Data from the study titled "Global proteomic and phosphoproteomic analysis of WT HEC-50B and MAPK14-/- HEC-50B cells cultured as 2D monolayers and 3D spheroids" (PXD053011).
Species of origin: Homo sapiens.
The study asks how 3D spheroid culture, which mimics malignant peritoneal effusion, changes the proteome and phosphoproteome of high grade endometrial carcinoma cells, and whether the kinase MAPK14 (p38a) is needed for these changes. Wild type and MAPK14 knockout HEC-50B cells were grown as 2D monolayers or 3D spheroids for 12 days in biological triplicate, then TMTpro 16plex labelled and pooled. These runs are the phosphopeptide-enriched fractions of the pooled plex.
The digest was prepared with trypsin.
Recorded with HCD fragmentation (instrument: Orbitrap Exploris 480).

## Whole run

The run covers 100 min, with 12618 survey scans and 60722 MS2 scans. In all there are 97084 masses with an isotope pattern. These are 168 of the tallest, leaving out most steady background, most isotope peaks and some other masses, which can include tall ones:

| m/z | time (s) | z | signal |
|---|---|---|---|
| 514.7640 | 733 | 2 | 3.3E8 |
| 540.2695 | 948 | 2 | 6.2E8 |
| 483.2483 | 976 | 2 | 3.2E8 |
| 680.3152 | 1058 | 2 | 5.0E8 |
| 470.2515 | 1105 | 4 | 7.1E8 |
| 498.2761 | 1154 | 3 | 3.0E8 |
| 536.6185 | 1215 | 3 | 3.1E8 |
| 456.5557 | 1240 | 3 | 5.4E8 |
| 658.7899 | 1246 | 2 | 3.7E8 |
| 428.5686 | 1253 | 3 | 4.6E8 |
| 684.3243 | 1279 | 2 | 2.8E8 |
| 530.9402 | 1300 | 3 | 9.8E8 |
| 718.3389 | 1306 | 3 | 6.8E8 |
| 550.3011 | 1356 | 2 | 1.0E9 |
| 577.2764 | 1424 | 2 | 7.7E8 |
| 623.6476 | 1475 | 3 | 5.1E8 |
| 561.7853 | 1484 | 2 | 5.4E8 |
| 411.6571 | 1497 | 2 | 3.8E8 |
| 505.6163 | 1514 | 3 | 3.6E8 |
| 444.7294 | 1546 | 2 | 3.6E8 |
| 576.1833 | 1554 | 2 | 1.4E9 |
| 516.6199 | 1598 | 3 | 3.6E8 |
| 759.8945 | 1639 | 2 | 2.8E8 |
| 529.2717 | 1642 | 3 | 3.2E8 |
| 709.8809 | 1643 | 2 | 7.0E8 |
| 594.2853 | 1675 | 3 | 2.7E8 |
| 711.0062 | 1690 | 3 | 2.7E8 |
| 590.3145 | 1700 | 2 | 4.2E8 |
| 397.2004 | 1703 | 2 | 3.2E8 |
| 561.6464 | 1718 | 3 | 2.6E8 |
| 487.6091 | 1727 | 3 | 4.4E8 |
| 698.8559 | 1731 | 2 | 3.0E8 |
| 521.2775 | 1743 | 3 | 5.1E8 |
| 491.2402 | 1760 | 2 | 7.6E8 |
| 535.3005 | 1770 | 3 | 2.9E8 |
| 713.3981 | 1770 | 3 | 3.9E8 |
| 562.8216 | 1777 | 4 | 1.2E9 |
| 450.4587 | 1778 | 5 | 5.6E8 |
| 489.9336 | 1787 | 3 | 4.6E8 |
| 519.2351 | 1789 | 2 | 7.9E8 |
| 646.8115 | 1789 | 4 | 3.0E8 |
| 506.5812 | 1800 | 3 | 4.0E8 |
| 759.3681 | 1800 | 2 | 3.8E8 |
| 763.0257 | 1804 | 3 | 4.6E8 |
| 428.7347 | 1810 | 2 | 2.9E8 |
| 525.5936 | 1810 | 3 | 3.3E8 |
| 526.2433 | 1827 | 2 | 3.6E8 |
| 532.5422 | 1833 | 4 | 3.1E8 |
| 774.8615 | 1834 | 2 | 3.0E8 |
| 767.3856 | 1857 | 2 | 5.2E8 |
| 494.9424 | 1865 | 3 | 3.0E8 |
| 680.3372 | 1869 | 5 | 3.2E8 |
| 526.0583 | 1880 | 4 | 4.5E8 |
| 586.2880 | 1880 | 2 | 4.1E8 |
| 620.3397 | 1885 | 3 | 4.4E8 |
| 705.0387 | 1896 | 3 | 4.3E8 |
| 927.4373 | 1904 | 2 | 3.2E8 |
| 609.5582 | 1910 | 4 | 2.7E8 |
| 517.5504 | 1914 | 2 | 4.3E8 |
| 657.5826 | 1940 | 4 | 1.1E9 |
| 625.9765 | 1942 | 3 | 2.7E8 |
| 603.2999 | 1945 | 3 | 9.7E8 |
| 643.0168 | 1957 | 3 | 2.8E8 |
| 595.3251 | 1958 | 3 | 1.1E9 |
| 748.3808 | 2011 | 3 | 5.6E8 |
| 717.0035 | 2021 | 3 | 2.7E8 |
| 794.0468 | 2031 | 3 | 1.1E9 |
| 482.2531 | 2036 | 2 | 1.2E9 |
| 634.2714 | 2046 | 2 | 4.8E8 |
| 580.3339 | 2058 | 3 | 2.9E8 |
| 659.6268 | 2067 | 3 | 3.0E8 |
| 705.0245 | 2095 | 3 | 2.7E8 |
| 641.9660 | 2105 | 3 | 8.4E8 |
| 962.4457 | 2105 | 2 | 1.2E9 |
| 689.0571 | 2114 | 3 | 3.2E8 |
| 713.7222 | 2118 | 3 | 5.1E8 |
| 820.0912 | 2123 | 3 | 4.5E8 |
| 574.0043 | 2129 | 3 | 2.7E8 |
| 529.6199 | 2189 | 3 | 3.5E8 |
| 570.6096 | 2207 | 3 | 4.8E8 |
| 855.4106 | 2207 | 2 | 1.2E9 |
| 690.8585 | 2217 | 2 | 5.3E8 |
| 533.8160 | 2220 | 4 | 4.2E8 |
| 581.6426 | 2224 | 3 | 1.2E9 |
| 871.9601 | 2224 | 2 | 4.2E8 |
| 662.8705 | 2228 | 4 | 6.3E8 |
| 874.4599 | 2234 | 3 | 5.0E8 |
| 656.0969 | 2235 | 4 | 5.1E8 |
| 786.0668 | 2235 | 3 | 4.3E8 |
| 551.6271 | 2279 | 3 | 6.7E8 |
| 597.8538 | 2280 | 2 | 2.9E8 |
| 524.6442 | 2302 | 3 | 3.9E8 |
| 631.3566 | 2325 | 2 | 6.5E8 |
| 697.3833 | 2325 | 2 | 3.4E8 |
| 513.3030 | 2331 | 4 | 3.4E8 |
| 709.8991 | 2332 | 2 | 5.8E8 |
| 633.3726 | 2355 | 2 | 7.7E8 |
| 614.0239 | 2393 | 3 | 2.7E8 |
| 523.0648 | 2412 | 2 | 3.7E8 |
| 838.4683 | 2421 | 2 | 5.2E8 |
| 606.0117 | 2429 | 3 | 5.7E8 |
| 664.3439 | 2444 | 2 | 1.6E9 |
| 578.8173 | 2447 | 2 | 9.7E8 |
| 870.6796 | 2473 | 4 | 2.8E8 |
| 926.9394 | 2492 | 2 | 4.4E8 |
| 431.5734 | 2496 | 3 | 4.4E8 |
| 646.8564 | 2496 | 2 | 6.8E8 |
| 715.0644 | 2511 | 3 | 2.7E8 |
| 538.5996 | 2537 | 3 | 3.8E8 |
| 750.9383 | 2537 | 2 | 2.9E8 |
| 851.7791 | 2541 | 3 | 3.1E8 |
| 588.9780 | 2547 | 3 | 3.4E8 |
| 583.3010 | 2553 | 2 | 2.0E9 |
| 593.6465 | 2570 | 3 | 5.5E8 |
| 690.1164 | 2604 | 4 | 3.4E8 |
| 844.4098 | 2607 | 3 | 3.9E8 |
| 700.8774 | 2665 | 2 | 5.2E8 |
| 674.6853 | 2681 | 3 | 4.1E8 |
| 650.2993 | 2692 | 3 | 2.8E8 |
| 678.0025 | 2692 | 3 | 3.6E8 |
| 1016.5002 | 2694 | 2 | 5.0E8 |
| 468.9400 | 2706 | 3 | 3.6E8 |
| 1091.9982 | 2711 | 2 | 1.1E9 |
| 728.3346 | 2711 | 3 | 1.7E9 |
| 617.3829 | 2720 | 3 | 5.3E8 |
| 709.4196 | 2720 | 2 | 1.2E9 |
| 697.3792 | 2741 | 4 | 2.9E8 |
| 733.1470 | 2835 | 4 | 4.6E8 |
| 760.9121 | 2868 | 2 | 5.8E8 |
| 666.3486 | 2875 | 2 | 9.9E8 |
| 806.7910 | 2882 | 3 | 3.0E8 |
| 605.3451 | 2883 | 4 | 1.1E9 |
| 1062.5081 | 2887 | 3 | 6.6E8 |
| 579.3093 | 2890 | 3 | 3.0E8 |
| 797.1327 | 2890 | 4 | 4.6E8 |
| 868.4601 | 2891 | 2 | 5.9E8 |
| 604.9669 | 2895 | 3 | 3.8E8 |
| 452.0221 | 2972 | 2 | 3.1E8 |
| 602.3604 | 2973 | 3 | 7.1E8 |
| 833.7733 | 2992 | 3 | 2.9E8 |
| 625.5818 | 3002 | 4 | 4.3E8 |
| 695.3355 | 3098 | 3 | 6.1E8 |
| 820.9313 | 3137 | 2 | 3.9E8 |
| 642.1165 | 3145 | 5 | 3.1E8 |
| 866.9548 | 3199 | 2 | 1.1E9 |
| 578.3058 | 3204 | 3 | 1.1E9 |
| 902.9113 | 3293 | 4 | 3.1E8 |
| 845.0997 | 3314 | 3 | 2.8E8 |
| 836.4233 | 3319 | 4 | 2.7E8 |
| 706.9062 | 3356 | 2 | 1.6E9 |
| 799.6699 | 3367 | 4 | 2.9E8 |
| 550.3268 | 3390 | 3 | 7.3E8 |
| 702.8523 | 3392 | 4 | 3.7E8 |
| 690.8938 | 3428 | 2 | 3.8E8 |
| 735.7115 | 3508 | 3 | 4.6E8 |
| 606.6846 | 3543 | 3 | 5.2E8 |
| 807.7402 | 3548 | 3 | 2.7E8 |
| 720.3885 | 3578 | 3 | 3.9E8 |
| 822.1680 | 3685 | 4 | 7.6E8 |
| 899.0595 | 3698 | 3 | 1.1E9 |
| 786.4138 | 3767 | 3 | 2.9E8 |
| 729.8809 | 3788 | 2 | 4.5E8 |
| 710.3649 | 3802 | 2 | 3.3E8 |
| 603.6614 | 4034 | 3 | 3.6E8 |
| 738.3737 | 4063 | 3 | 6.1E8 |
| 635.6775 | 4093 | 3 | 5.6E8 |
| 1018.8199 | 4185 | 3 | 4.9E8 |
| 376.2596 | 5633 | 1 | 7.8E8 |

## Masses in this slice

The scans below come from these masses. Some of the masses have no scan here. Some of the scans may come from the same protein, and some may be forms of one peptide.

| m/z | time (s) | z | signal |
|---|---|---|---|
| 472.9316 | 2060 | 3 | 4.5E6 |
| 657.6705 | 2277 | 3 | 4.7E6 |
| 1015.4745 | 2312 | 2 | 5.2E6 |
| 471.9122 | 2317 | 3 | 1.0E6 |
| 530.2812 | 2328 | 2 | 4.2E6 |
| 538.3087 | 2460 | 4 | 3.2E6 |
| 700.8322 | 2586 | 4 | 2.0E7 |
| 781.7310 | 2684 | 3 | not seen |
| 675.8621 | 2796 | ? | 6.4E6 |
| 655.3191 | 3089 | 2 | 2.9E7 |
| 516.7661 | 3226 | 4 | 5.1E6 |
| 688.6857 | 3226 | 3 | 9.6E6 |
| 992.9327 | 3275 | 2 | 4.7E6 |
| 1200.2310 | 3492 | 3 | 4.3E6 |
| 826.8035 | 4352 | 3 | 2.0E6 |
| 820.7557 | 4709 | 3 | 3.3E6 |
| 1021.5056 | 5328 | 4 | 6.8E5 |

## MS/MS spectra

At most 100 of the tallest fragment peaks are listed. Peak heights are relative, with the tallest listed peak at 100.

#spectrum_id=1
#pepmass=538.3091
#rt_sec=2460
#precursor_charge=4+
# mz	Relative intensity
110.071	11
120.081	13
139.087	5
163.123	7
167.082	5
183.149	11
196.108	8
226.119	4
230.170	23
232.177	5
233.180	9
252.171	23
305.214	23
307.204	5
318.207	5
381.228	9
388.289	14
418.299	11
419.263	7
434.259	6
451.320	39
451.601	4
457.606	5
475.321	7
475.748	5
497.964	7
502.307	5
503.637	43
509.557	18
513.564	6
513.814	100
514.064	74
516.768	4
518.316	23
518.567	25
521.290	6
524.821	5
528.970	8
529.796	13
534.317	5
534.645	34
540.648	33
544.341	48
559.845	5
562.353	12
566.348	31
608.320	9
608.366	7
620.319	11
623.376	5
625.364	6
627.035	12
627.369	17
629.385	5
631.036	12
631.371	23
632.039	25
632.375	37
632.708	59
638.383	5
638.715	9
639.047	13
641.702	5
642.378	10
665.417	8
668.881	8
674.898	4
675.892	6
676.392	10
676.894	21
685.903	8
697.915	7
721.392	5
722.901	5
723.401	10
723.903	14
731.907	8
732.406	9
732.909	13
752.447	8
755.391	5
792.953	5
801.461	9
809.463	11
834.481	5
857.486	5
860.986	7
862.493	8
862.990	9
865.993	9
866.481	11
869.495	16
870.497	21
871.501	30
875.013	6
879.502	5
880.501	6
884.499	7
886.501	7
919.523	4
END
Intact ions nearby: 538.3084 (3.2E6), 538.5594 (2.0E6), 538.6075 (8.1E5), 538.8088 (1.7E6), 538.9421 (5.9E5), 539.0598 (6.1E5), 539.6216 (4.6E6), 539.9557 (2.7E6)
What each peak is: 513.814: prec-98^4, 514.064: prec-98^4 isotope, 544.341: b(3)-98, 503.637: y(10)^3, 451.320: y(1), 566.348: y(2), 305.214: whole tag, 418.299: b(1), 110.071: immonium H, 801.461: b(12)-98^2, 665.417: y(3), 752.447: y(4), 475.321: b(2), 697.915: y(9)-17^2, 629.385: y(8)-17^2, 559.845: y(7)^2, 516.768: b(6)^2
Matches: {"(+304.21)-LGS(+79.97)PHRRPLSVDK(+304.21)": "secure, 98%"}

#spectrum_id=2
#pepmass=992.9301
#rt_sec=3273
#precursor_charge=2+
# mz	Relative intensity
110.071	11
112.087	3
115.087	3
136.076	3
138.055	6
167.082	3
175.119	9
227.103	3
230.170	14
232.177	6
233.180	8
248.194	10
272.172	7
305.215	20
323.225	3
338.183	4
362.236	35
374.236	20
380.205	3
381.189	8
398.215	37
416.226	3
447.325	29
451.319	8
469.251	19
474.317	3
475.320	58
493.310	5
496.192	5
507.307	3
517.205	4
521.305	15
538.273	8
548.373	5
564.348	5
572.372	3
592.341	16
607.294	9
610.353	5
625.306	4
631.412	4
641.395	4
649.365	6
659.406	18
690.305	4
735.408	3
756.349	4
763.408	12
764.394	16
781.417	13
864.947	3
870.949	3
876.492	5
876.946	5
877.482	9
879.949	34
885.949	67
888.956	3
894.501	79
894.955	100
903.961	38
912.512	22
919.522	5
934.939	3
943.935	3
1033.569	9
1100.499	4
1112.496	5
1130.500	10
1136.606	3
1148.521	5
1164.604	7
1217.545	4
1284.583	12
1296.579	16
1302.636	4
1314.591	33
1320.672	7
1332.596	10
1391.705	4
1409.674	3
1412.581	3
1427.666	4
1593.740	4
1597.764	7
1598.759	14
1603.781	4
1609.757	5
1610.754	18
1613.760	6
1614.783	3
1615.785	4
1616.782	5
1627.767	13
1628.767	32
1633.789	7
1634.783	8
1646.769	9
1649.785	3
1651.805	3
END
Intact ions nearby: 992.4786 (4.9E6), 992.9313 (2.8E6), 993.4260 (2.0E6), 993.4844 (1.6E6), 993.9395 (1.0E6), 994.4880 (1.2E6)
What each peak is: 475.320: b(2), 398.215: y(4)-98, 362.236: b(1), 447.325: a(2), 305.215: whole tag, 469.251: y(5)-98, 659.406: b(4), 1033.569: b(7), 175.119: y(1), 1164.604: b(8), 496.192: y(4), 919.522: b(6), 641.395: b(4)-18, 1391.705: b(11)-98, 631.412: a(4), 112.087: immonium R-17, 943.935: prec-98^2, 1136.606: a(8), 572.372: b(3), 136.076: immonium Y
Matches: {"(+304.21)-GLPSPYNMSS(+79.97)APGS(+79.97)R": "favoured, 65%", "(+304.21)-GLPSPYNMS(+79.97)SAPGS(+79.97)R": "outside chance, 35%"}
Same sequence; the site is what is uncertain.

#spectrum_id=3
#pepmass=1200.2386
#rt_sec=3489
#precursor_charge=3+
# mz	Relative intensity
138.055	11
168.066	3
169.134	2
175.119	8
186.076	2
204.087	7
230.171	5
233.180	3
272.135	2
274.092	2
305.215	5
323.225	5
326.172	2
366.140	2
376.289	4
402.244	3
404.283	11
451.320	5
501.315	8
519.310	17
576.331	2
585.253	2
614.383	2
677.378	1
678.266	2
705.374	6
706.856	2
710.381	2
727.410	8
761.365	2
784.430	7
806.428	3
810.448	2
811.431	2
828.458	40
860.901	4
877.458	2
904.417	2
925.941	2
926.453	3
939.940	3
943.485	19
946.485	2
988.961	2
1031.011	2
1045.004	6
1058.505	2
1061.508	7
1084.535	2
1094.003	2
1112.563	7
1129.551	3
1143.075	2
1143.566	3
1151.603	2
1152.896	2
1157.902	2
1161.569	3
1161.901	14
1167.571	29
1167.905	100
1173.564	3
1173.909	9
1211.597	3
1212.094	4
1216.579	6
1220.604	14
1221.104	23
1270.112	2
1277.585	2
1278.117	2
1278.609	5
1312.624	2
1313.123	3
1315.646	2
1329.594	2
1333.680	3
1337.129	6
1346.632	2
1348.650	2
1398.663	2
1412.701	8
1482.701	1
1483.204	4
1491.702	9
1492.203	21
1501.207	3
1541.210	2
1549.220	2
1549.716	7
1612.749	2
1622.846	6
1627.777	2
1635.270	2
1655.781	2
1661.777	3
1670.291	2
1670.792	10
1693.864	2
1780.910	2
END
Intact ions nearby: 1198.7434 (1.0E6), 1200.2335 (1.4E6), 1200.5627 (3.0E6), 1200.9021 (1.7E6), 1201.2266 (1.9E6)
What each peak is: 1167.905: prec-98^3 isotope, 828.458: y(7), 1167.571: prec-98^3, 1221.104: y(23)^2 isotope, 1492.203: y(29)-98^2 isotope, 943.485: y(8), 519.310: b(2), 1220.604: y(23)^2, 404.283: b(1), 1491.702: y(29)-98^2, 501.315: y(4), 727.410: y(6), 175.119: y(1), 1412.701: y(13), 1061.508: b(8)-98, 1112.563: y(21)^2, 705.374: b(4), 1045.004: b(18)-98^2, 1337.129: b(24)-98^2, 1216.579: y(11), 1622.846: y(15), 305.215: whole tag, 1278.609: y(24)^2 isotope, 376.289: a(1), 860.901: b(14)-98^2, 1212.094: y(23)-17^2, 1129.551: y(10), 1313.123: y(25)-98^2 isotope, 939.940: b(16)-98^2, 806.428: b(5), 402.244: y(3), 926.453: y(8)-17, 1211.597: y(23)-18^2, 1277.585: b(10)-98, 326.172: int(PEV), 272.135: y(2)-17, 1780.910: y(17), 1398.663: y(27)-98^2, 946.485: b(7)-98, 706.856: y(13)^2, 1315.646: y(12), 1058.505: y(9), 585.253: int(PVSADD), 877.458: b(6), 1278.117: y(24)^2, 904.417: b(15)-98^2, 811.431: y(7)-17, 710.381: y(6)-17, 810.448: y(7)-18, 1549.220: y(30)-98^2, 576.331: b(3), 1143.075: b(20)-98^2, 1094.003: b(18)^2, 1693.864: y(16), 1312.624: y(25)-98^2, 677.378: a(4)
Matches: {"(+304.21)-VDGETAS(+79.97)DSESRAESAPLPVSADDTPEVLNR": "probable, 90%"}

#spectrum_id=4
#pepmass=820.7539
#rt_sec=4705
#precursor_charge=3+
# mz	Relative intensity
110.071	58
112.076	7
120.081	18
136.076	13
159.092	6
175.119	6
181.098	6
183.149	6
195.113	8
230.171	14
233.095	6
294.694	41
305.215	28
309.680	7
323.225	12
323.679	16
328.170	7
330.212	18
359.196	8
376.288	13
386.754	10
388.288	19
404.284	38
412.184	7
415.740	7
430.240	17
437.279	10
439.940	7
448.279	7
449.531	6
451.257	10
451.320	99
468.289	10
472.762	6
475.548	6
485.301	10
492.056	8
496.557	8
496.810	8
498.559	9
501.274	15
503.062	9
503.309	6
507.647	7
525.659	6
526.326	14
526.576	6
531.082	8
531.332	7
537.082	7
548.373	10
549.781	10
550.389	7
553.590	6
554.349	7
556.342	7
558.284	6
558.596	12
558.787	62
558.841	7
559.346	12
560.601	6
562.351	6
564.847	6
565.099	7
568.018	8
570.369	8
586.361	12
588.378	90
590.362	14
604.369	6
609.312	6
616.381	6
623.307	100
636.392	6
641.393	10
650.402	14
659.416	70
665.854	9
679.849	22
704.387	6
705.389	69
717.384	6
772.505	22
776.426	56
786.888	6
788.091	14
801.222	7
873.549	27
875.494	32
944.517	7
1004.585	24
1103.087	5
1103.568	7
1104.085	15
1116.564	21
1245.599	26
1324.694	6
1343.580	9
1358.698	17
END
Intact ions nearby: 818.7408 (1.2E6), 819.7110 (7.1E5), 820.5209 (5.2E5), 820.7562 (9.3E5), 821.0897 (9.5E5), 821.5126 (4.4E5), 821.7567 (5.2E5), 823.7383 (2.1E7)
What each peak is: 451.320: y(1), 588.378: y(2), 659.416: y(3), 705.389: b(3), 110.071: immonium H, 776.426: b(4), 294.694: y(2)^2, 404.284: b(1), 875.494: b(5), 305.215: whole tag, 873.549: y(5), 1245.599: b(9)-98, 1004.585: y(6), 772.505: y(4), 1116.564: b(8)-98, 330.212: y(3)^2, 1358.698: b(10)-98, 590.362: b(2), 788.091: prec-98^3, 376.288: a(1), 559.346: y(7)^2, 437.279: y(5)^2, 386.754: y(4)^2, 1343.580: b(9), 570.369: y(2)-18, 944.517: b(6)-98, 233.095: int(MT), 159.092: immonium W
Matches: {"(+304.21)-VWDAVS(+79.97)GDELMTLAHK(+304.21)": "secure, 99%"}

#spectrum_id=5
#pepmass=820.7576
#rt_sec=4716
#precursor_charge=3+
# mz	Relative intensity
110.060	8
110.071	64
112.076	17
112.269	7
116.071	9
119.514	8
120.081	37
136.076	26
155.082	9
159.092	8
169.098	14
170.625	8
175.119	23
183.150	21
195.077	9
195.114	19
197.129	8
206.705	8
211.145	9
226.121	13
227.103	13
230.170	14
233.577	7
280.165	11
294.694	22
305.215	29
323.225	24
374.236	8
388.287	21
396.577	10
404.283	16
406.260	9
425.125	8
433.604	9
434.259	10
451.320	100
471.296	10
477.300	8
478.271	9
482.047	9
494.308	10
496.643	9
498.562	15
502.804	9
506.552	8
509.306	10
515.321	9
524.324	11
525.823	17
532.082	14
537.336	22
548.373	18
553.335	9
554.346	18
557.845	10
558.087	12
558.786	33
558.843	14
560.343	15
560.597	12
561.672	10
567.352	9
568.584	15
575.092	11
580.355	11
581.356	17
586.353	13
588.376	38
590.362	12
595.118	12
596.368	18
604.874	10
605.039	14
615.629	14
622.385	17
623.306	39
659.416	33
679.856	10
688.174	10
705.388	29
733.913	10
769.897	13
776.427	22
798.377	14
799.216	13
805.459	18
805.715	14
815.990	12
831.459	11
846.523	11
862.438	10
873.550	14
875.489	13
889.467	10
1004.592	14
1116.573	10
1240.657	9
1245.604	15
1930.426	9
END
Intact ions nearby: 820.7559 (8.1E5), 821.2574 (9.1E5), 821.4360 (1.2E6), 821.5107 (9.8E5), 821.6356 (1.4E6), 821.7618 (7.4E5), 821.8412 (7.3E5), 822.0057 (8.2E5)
The same precursor as scan 4 and at about the same time. Recurring here: that scan's b(4), b(5), y(1), y(2), y(2)^2, y(3), y(5) and y(6).
What each peak is: 451.320: y(1), 110.071: immonium H, 588.376: y(2), 659.416: y(3), 305.215: whole tag, 705.388: b(3), 294.694: y(2)^2, 776.427: b(4), 404.283: b(1), 1245.604: b(9)-98, 1004.592: y(6), 873.550: y(5), 875.489: b(5), 590.362: b(2), 1116.573: b(8)-98, 159.092: immonium W
Matches: {"(+304.21)-VWDAVS(+79.97)GDELMTLAHK(+304.21)": "secure, 99%"}

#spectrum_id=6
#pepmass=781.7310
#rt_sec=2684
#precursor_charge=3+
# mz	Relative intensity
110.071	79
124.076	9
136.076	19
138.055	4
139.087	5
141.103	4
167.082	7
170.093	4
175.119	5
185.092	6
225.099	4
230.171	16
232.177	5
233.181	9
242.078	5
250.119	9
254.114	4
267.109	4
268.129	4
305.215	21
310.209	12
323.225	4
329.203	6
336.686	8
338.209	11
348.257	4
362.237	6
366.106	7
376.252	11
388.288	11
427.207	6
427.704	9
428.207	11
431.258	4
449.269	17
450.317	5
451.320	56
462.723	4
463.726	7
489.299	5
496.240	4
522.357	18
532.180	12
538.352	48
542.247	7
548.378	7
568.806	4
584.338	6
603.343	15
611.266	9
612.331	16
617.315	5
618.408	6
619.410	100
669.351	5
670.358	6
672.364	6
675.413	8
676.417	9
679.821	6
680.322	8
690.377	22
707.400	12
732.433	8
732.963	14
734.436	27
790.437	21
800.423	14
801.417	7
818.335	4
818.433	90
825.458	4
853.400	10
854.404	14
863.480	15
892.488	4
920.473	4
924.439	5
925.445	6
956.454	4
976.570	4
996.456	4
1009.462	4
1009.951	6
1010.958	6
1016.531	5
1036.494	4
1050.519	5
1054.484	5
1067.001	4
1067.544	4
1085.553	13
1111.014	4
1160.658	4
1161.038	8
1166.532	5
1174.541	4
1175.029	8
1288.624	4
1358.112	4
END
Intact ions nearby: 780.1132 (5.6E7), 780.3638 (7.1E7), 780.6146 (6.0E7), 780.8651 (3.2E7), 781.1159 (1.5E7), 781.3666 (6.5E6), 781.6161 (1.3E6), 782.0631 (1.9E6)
What each peak is: 619.410: y(3), 818.433: b(5), 451.320: y(1), 734.436: y(4), 690.377: b(4), 305.215: whole tag, 790.437: a(5), 522.357: y(2), 603.343: b(3), 863.480: y(5), 800.423: b(5)-18, 1085.553: b(8)-98, 310.209: y(3)^2, 366.106: int(PTS(+79.97)), 542.247: int(PSLED), 672.364: b(4)-18, 489.299: b(2), 1016.531: b(7), 976.570: y(6), 1160.658: y(8)
Matches: {"(+304.21)-PSNSQPTS(+79.97)PSLEDPAK(+304.21)": "probable, 95%"}

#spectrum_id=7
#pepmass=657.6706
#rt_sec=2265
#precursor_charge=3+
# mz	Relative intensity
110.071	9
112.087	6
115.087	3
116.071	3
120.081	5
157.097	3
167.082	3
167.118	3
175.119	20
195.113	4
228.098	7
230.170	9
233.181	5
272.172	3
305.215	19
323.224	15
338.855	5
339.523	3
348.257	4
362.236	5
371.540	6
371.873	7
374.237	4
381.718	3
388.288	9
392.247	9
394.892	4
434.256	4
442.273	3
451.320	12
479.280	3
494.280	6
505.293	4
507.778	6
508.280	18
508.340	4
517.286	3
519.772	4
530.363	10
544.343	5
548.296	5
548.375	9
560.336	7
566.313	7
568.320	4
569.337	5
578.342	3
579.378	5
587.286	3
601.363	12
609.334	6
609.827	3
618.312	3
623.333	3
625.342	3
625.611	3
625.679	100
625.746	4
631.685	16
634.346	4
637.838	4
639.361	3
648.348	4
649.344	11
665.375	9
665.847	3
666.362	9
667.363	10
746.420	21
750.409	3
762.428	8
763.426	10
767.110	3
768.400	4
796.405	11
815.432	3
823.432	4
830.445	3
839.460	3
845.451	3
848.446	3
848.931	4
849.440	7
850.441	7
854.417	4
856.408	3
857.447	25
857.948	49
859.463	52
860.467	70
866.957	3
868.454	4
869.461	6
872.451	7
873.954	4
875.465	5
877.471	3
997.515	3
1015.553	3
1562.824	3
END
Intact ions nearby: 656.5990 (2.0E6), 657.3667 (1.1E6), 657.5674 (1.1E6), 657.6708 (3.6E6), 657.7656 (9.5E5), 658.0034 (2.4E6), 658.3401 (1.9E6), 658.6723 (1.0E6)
What each peak is: 175.119: y(1), 305.215: whole tag, 601.363: b(4)-98, 665.375: y(6), 762.428: y(7), 112.087: immonium R-17, 507.778: b(7)-98^2, 362.236: b(1), 544.343: b(3)-98, 568.320: y(5), 648.348: y(6)-17, 854.417: b(13)-18^2, 381.718: y(7)^2, 750.409: b(12)-98^2
Matches: {"(+304.21)-GLS(+79.97)GPC(+57.02)RPPPPPQAR": "secure, 99%"}

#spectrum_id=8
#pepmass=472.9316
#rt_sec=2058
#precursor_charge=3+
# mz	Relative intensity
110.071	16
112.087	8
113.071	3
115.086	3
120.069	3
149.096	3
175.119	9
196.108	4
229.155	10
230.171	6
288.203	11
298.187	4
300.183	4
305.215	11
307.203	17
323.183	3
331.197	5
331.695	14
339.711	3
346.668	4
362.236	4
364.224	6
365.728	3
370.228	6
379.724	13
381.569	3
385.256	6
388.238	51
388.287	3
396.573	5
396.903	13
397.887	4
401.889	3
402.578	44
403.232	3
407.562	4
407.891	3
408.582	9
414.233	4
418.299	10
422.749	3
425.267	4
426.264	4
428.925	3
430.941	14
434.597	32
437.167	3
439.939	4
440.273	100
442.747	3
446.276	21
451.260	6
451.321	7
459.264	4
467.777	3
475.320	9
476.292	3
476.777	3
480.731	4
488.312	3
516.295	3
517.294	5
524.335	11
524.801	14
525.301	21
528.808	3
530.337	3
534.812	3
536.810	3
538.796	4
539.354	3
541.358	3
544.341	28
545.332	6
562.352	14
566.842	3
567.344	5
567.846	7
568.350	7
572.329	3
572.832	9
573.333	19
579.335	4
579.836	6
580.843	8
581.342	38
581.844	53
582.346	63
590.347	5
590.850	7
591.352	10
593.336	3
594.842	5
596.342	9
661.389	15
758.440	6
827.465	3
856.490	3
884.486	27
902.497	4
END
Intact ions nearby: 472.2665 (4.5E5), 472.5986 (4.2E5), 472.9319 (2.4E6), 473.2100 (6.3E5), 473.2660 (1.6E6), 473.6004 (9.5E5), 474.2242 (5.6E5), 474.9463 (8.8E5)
What each peak is: 440.273: prec-98^3, 388.238: y(6)^2, 544.341: b(3)-98, 110.071: immonium H, 661.389: y(5)-17, 379.724: y(6)-17^2, 305.215: whole tag, 524.335: y(4)-17, 229.155: y(2), 418.299: b(1), 475.320: b(2), 112.087: immonium R-17, 385.256: y(3), 451.260: y(8)-98^2, 758.440: y(6)-17, 331.197: y(5)-17^2, 339.711: y(5)^2, 467.777: b(6)-98^2, 541.358: y(4), 422.749: y(7)-98^2
Matches: {"(+304.21)-LGS(+79.97)PHRRPL": "secure, 99%"}

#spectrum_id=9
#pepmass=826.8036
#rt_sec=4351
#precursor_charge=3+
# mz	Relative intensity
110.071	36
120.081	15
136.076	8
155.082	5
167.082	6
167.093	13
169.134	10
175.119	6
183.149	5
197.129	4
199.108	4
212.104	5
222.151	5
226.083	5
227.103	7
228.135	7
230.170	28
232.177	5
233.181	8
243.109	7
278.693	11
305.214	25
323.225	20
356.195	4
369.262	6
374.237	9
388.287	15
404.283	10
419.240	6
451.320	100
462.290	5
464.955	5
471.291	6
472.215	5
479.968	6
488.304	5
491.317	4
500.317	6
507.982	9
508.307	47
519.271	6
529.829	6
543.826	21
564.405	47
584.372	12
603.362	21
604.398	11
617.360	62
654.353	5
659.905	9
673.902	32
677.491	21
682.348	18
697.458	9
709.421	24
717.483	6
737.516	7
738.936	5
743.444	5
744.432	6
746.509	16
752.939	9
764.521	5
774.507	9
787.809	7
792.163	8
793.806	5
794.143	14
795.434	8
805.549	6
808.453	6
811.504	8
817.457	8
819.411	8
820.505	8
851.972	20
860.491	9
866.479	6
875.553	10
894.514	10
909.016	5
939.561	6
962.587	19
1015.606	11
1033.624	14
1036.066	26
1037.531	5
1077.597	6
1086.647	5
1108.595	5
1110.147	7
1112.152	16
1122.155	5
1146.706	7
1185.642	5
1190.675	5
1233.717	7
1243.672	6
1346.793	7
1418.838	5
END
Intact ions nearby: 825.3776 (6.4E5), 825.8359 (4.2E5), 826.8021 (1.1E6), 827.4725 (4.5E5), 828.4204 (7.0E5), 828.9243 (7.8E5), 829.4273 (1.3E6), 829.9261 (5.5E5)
What each peak is: 451.320: y(1), 617.360: b(5)^2, 564.405: y(2), 508.307: b(3)^2, 673.902: b(6)^2, 305.214: whole tag, 709.421: b(7)^2, 677.491: y(3), 543.826: b(4)^2, 851.972: b(10)-98^2, 962.587: y(6)-98, 746.509: y(4)-98, 120.081: immonium F, 1033.624: y(7)-98, 794.143: prec-98^3 isotope, 1015.606: b(3), 875.553: y(5)-98, 752.939: b(8)^2, 136.076: immonium Y, 817.457: b(9)^2, 1146.706: y(8)-98, 1346.793: b(6), 737.516: b(1), 1233.717: b(5), 369.262: b(1)^2, 808.453: b(9)-18^2, 793.806: prec-98^3, 1086.647: b(4)
Matches: {"(+304.21)-K(+304.21)YDAFLASES(+79.97)LIK(+304.21) at M+1": "probable, 90%", "(+304.21)-K(+304.21)YDAFLAS(+79.97)ESLIK(+304.21) at M+1": "outside chance, 5%"}
Same sequence; the site is what is uncertain.

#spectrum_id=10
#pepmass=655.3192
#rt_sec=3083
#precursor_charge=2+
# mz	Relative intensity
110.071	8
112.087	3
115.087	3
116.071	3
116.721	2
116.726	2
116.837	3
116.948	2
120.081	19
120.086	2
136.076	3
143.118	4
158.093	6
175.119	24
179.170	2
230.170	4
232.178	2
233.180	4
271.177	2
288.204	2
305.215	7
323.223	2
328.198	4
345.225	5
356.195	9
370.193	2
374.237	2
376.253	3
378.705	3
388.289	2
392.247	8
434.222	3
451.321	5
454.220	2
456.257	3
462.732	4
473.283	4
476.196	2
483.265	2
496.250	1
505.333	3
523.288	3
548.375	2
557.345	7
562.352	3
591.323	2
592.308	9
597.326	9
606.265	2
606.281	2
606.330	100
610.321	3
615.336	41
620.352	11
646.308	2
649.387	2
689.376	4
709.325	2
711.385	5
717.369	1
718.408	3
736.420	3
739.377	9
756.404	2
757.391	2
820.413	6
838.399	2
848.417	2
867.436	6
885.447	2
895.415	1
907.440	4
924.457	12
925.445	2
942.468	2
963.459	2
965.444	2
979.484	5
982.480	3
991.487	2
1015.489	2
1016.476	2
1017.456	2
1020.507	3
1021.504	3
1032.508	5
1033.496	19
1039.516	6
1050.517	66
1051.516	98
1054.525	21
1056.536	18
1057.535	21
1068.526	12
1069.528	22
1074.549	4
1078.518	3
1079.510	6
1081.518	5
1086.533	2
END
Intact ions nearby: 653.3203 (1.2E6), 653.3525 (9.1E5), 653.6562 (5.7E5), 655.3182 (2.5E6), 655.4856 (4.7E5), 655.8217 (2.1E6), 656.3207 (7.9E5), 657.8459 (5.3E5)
What each peak is: 606.330: prec-98^2, 175.119: y(1), 120.081: immonium F, 924.457: b(6)-98, 620.352: y(5), 739.377: b(4)-98, 592.308: b(3)-98, 392.247: b(1), 305.215: whole tag, 867.436: b(5)-98, 158.093: y(1)-17, 820.413: y(7)-98, 345.225: y(3), 473.283: y(4), 328.198: y(3)-17, 689.376: y(6)-98, 523.288: b(2), 456.257: y(4)-17, 112.087: immonium R-17, 646.308: prec-18^2, 271.177: y(2)-17, 288.204: y(2)
Matches: {"(+304.21)-SMS(+79.97)FQGIR": "secure, 99%"}

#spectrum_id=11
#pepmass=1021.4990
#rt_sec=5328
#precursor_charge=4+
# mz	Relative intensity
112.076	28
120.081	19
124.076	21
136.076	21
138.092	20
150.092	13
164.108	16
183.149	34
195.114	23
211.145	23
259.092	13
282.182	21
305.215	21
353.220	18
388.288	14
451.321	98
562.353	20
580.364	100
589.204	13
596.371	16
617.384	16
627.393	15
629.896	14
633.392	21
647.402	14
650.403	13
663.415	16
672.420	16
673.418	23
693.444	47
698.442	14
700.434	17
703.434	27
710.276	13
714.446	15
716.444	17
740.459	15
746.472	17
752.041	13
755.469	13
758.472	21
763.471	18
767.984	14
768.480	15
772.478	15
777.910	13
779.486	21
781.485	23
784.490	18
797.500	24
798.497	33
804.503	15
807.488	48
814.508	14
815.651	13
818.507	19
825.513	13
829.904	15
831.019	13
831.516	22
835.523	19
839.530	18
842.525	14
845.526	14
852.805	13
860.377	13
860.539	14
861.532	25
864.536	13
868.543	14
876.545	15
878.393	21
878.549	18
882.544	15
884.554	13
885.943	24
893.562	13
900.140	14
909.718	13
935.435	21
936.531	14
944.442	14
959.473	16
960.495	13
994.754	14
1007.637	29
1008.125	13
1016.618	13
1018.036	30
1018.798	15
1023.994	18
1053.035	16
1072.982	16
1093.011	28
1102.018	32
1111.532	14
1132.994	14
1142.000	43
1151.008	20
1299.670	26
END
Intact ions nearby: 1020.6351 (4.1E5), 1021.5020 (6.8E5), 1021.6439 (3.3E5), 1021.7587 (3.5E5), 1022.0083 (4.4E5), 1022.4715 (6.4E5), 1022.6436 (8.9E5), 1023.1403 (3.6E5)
What each peak is: 580.364: y(2), 451.321: y(1), 807.488: y(4), 693.444: y(3), 1299.670: y(8), 935.435: b(13)-17^2, 282.182: int(PIA), 305.215: whole tag, 633.392: b(3), 878.393: b(12)-18^2, 562.353: y(2)-18, 1151.008: b(17)-18^2, 120.081: immonium F, 353.220: int(PIAA), 1023.994: b(15)-98^2, 746.472: b(4), 959.473: b(14)-98^2, 1072.982: b(15)^2, 936.531: y(5), 884.554: b(5)-18, 777.910: y(11)^2
Matches: {"(+304.21)-NLTIRSSS(+79.97)FS(+79.97)DTLEESSPIAAIFDTENLEK(+304.21)": "outside chance, 10%", "(+304.21)-NLTIRSS(+79.97)S(+79.97)FSDTLEESSPIAAIFDTENLEK(+304.21)": "outside chance, 10%", "(+304.21)-NLTIRSS(+79.97)SFS(+79.97)DTLEESSPIAAIFDTENLEK(+304.21)": "outside chance, 10%", "(+304.21)-NLTIRSSSFSDTLEES(+79.97)S(+79.97)PIAAIFDTENLEK(+304.21)": "outside chance, 10%", "something unlisted": "uncertain, 60%"}
Same sequence; the site is what is uncertain.

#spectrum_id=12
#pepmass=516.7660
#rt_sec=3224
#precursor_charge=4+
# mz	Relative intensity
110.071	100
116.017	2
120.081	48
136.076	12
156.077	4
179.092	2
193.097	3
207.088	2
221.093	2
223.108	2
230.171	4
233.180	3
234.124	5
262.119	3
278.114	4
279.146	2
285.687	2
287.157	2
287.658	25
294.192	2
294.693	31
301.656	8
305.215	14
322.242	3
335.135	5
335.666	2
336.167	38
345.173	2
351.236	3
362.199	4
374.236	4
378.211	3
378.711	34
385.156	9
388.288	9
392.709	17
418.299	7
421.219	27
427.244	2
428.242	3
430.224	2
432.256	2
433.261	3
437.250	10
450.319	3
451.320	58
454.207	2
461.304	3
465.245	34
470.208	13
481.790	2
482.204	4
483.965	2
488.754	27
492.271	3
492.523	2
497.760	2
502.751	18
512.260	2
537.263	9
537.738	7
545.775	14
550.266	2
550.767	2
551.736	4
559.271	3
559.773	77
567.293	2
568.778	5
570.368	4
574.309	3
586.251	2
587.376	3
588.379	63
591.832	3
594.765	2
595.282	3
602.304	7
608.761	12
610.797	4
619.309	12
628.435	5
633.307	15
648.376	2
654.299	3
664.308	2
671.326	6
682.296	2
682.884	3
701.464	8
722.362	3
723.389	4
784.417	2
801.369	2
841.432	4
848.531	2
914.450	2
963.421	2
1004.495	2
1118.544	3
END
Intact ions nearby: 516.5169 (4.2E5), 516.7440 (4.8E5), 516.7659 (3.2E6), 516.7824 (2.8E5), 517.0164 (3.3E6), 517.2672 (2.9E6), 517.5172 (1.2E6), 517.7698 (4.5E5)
What each peak is: 110.071: immonium H, 559.773: b(7)-98^2, 588.379: y(2), 451.320: y(1), 120.081: immonium F, 336.167: b(3)-98^2, 465.245: b(1), 294.693: y(2)^2, 421.219: b(5)-98^2, 502.751: b(6)-98^2, 392.709: b(4)-98^2, 633.307: b(8)-98^2, 305.215: whole tag, 470.208: b(5)^2, 608.761: b(7)^2, 136.076: immonium Y, 437.250: a(1), 385.156: b(3)^2, 701.464: y(3), 301.656: b(2)^2, 602.304: b(2), 671.326: b(3)-98, 335.135: int(GYN), 234.124: int(NF-28), 570.368: y(2)-18, 278.114: int(YN), 482.204: int(GYNF), 551.736: b(6)^2, 841.432: b(5)-98, 193.097: int(GY-28), 591.832: y(7)^2, 1118.544: b(7)-98, 492.271: prec-98^4, 574.309: a(2), 262.119: int(NF), 351.236: y(3)^2, 682.884: y(9)-98^2, 1004.495: b(6)-98, 481.790: y(5)^2, 784.417: b(4)-98, 512.260: prec-18^4, 848.531: y(4), 221.093: int(GY), 648.376: y(8)^2, 682.296: b(8)^2, 492.523: prec-98^4 isotope
Matches: {"(+304.21)-C(+57.02)HS(+79.97)LGYNFIHK(+304.21)": "secure, 99%"}

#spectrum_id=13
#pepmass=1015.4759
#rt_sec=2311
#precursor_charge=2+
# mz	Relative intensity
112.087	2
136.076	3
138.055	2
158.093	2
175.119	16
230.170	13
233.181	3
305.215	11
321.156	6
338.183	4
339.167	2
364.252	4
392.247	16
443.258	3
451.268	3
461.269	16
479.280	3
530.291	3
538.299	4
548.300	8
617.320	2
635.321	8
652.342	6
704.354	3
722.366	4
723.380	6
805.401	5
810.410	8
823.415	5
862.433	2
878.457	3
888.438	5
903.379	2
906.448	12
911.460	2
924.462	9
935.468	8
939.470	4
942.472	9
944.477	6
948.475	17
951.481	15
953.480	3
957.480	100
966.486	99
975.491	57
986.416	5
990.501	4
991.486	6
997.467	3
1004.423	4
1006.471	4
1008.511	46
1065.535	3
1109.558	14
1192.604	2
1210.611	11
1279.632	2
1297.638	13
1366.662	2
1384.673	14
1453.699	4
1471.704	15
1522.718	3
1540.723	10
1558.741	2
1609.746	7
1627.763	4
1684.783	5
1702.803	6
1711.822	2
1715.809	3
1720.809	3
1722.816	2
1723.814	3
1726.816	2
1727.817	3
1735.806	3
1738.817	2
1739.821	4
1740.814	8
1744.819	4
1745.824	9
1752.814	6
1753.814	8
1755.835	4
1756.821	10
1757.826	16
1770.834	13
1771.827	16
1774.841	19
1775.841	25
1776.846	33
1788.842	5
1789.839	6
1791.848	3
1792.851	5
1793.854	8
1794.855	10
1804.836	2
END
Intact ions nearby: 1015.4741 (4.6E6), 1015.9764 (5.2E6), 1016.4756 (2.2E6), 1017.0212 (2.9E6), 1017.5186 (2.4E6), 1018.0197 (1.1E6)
What each peak is: 966.486: prec-98^2, 1008.511: y(9), 461.269: b(2)-18, 175.119: y(1), 392.247: b(1), 1384.673: y(13), 1109.558: y(10), 1297.638: y(12), 305.215: whole tag, 1210.611: y(11), 1540.723: y(15)-98, 924.462: b(7)-98, 810.410: y(7), 548.300: b(3)-98, 321.156: y(2)-17, 991.486: y(9)-17, 723.380: y(6), 652.342: y(5), 823.415: b(6)-98, 338.183: y(2), 364.252: a(1), 538.299: y(4), 1006.471: prec-18^2, 990.501: y(9)-18, 1004.423: b(7)-18, 1453.699: y(14)-98, 722.366: b(5)-98, 479.280: b(2), 136.076: immonium Y, 451.268: y(3), 1366.662: y(13)-18, 158.093: y(1)-17, 911.460: y(8), 903.379: b(6)-18, 1192.604: y(11)-18, 1279.632: y(12)-18, 112.087: immonium R-17
Matches: {"(+304.21)-SSS(+79.97)SSTTPTSANSLYR": "uncertain, 60%", "(+304.21)-SS(+79.97)SSSTTPTSANSLYR": "outside chance, 35%"}
Same sequence; the site is what is uncertain.

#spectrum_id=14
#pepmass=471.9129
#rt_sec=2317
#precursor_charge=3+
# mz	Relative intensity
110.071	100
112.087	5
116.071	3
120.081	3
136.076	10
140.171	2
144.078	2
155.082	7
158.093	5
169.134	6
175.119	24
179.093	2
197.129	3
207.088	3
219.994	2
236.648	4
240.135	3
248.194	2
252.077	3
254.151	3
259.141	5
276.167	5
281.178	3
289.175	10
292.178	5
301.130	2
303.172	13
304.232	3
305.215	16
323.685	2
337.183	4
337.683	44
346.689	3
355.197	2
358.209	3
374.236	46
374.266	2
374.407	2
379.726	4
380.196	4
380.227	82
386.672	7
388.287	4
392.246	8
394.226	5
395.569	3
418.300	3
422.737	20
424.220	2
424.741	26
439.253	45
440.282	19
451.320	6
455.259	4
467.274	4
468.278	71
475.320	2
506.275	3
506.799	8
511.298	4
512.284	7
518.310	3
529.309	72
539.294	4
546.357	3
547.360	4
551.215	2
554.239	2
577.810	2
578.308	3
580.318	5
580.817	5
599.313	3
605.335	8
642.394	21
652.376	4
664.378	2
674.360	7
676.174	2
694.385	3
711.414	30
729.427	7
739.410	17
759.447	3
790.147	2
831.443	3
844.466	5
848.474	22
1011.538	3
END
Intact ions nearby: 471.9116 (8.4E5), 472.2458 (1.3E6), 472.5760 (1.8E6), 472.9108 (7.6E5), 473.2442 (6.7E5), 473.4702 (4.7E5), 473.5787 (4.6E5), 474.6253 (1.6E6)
What each peak is: 110.071: immonium H, 529.309: y(5), 468.278: b(1), 439.253: prec-98^3, 337.683: b(3)-98^2, 711.414: y(7)-98, 424.741: y(8)-98^2, 175.119: y(1), 848.474: y(8)-98, 642.394: y(6), 422.737: b(5)-98^2, 440.282: a(1), 305.215: whole tag, 303.172: b(2)^2, 136.076: immonium Y, 605.335: b(2), 512.284: y(5)-17, 386.672: b(3)^2, 674.360: b(3)-98, 155.082: int(GP), 169.134: int(PV-28), 112.087: immonium R-17, 394.226: b(4)-98^2, 259.141: y(2)-17, 844.466: b(5)-98, 158.093: y(1)-17, 276.167: y(2), 455.259: y(4)-17, 236.648: y(4)^2, 511.298: y(5)-18, 197.129: int(PV), 358.209: y(3)-17, 254.151: int(GPV), 355.197: int(GPVT)
Matches: {"(+304.21)-YHS(+79.97)LGPVTR": "secure, 99%"}

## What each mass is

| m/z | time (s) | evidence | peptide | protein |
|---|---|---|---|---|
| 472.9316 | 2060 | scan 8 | (+304.21)-LGS(+79.97)PHRRPL | CRTC1 |
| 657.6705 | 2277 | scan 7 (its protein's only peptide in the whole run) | (+304.21)-GLS(+79.97)GPC(+57.02)RPPPPPQAR | STK17A (rests on one peptide) |
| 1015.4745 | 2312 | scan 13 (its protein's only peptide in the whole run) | (+304.21)-SSS(+79.97)SSTTPTSANSLYR (site uncertain) | CGNL1 (rests on one peptide) |
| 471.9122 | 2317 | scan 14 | (+304.21)-YHS(+79.97)LGPVTR | RALGPS2 |
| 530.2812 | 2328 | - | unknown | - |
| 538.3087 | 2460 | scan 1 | (+304.21)-LGS(+79.97)PHRRPLSVDK(+304.21) | CRTC1 |
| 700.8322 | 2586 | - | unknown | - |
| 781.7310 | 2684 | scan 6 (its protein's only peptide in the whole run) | (+304.21)-PSNSQPTS(+79.97)PSLEDPAK(+304.21) | CGNL1 (rests on one peptide) |
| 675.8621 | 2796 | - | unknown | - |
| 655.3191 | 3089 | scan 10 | (+304.21)-SMS(+79.97)FQGIR | DSP |
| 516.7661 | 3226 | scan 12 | (+304.21)-C(+57.02)HS(+79.97)LGYNFIHK(+304.21) | RALGPS2 |
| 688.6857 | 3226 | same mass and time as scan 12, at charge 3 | (+304.21)-C(+57.02)HS(+79.97)LGYNFIHK(+304.21) | RALGPS2 |
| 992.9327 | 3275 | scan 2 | (+304.21)-GLPSPYNMSS(+79.97)APGS(+79.97)R (site uncertain) | DSP |
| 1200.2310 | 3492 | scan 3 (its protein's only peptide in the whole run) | (+304.21)-VDGETAS(+79.97)DSESRAESAPLPVSADDTPEVLNR | CDS2 (rests on one peptide) |
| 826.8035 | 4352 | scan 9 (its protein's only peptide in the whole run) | (+304.21)-K(+304.21)YDAFLASES(+79.97)LIK(+304.21) at M+1 (site uncertain) | RPL10A (rests on one peptide) |
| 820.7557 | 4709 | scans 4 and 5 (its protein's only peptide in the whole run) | (+304.21)-VWDAVS(+79.97)GDELMTLAHK(+304.21) | STRAP (rests on one peptide) |
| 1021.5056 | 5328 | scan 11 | (+304.21)-NLTIRSSS(+79.97)FS(+79.97)DTLEESSPIAAIFDTENLEK(+304.21) (only a guess) | DSP, if the peptide is right |

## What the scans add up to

- Scans 1 and 8: 2 peptides of CREB-regulated transcription coactivator 1 (CRTC1, Q6UUV9). These scans cover residues 111-123 of its 634 residues.
- Scans 2 and 10: 2 peptides of Desmoplakin (DSP, P15924). These scans cover residues 2207-2214 and 2812-2826 of its 2871 residues. Scan 11 may belong here too.
- Scans 6 and 13: 2 peptides of Cingulin-like protein 1 (CGNL1, Q0VF96). These scans cover residues 195-210 and 296-311 of its 1302 residues.
- Scans 12 and 14: 2 peptides of Ras-specific guanine nucleotide-releasing factor RalGPS2 (RALGPS2, Q86X27). These scans cover residues 341-351 and 420-428 of its 583 residues.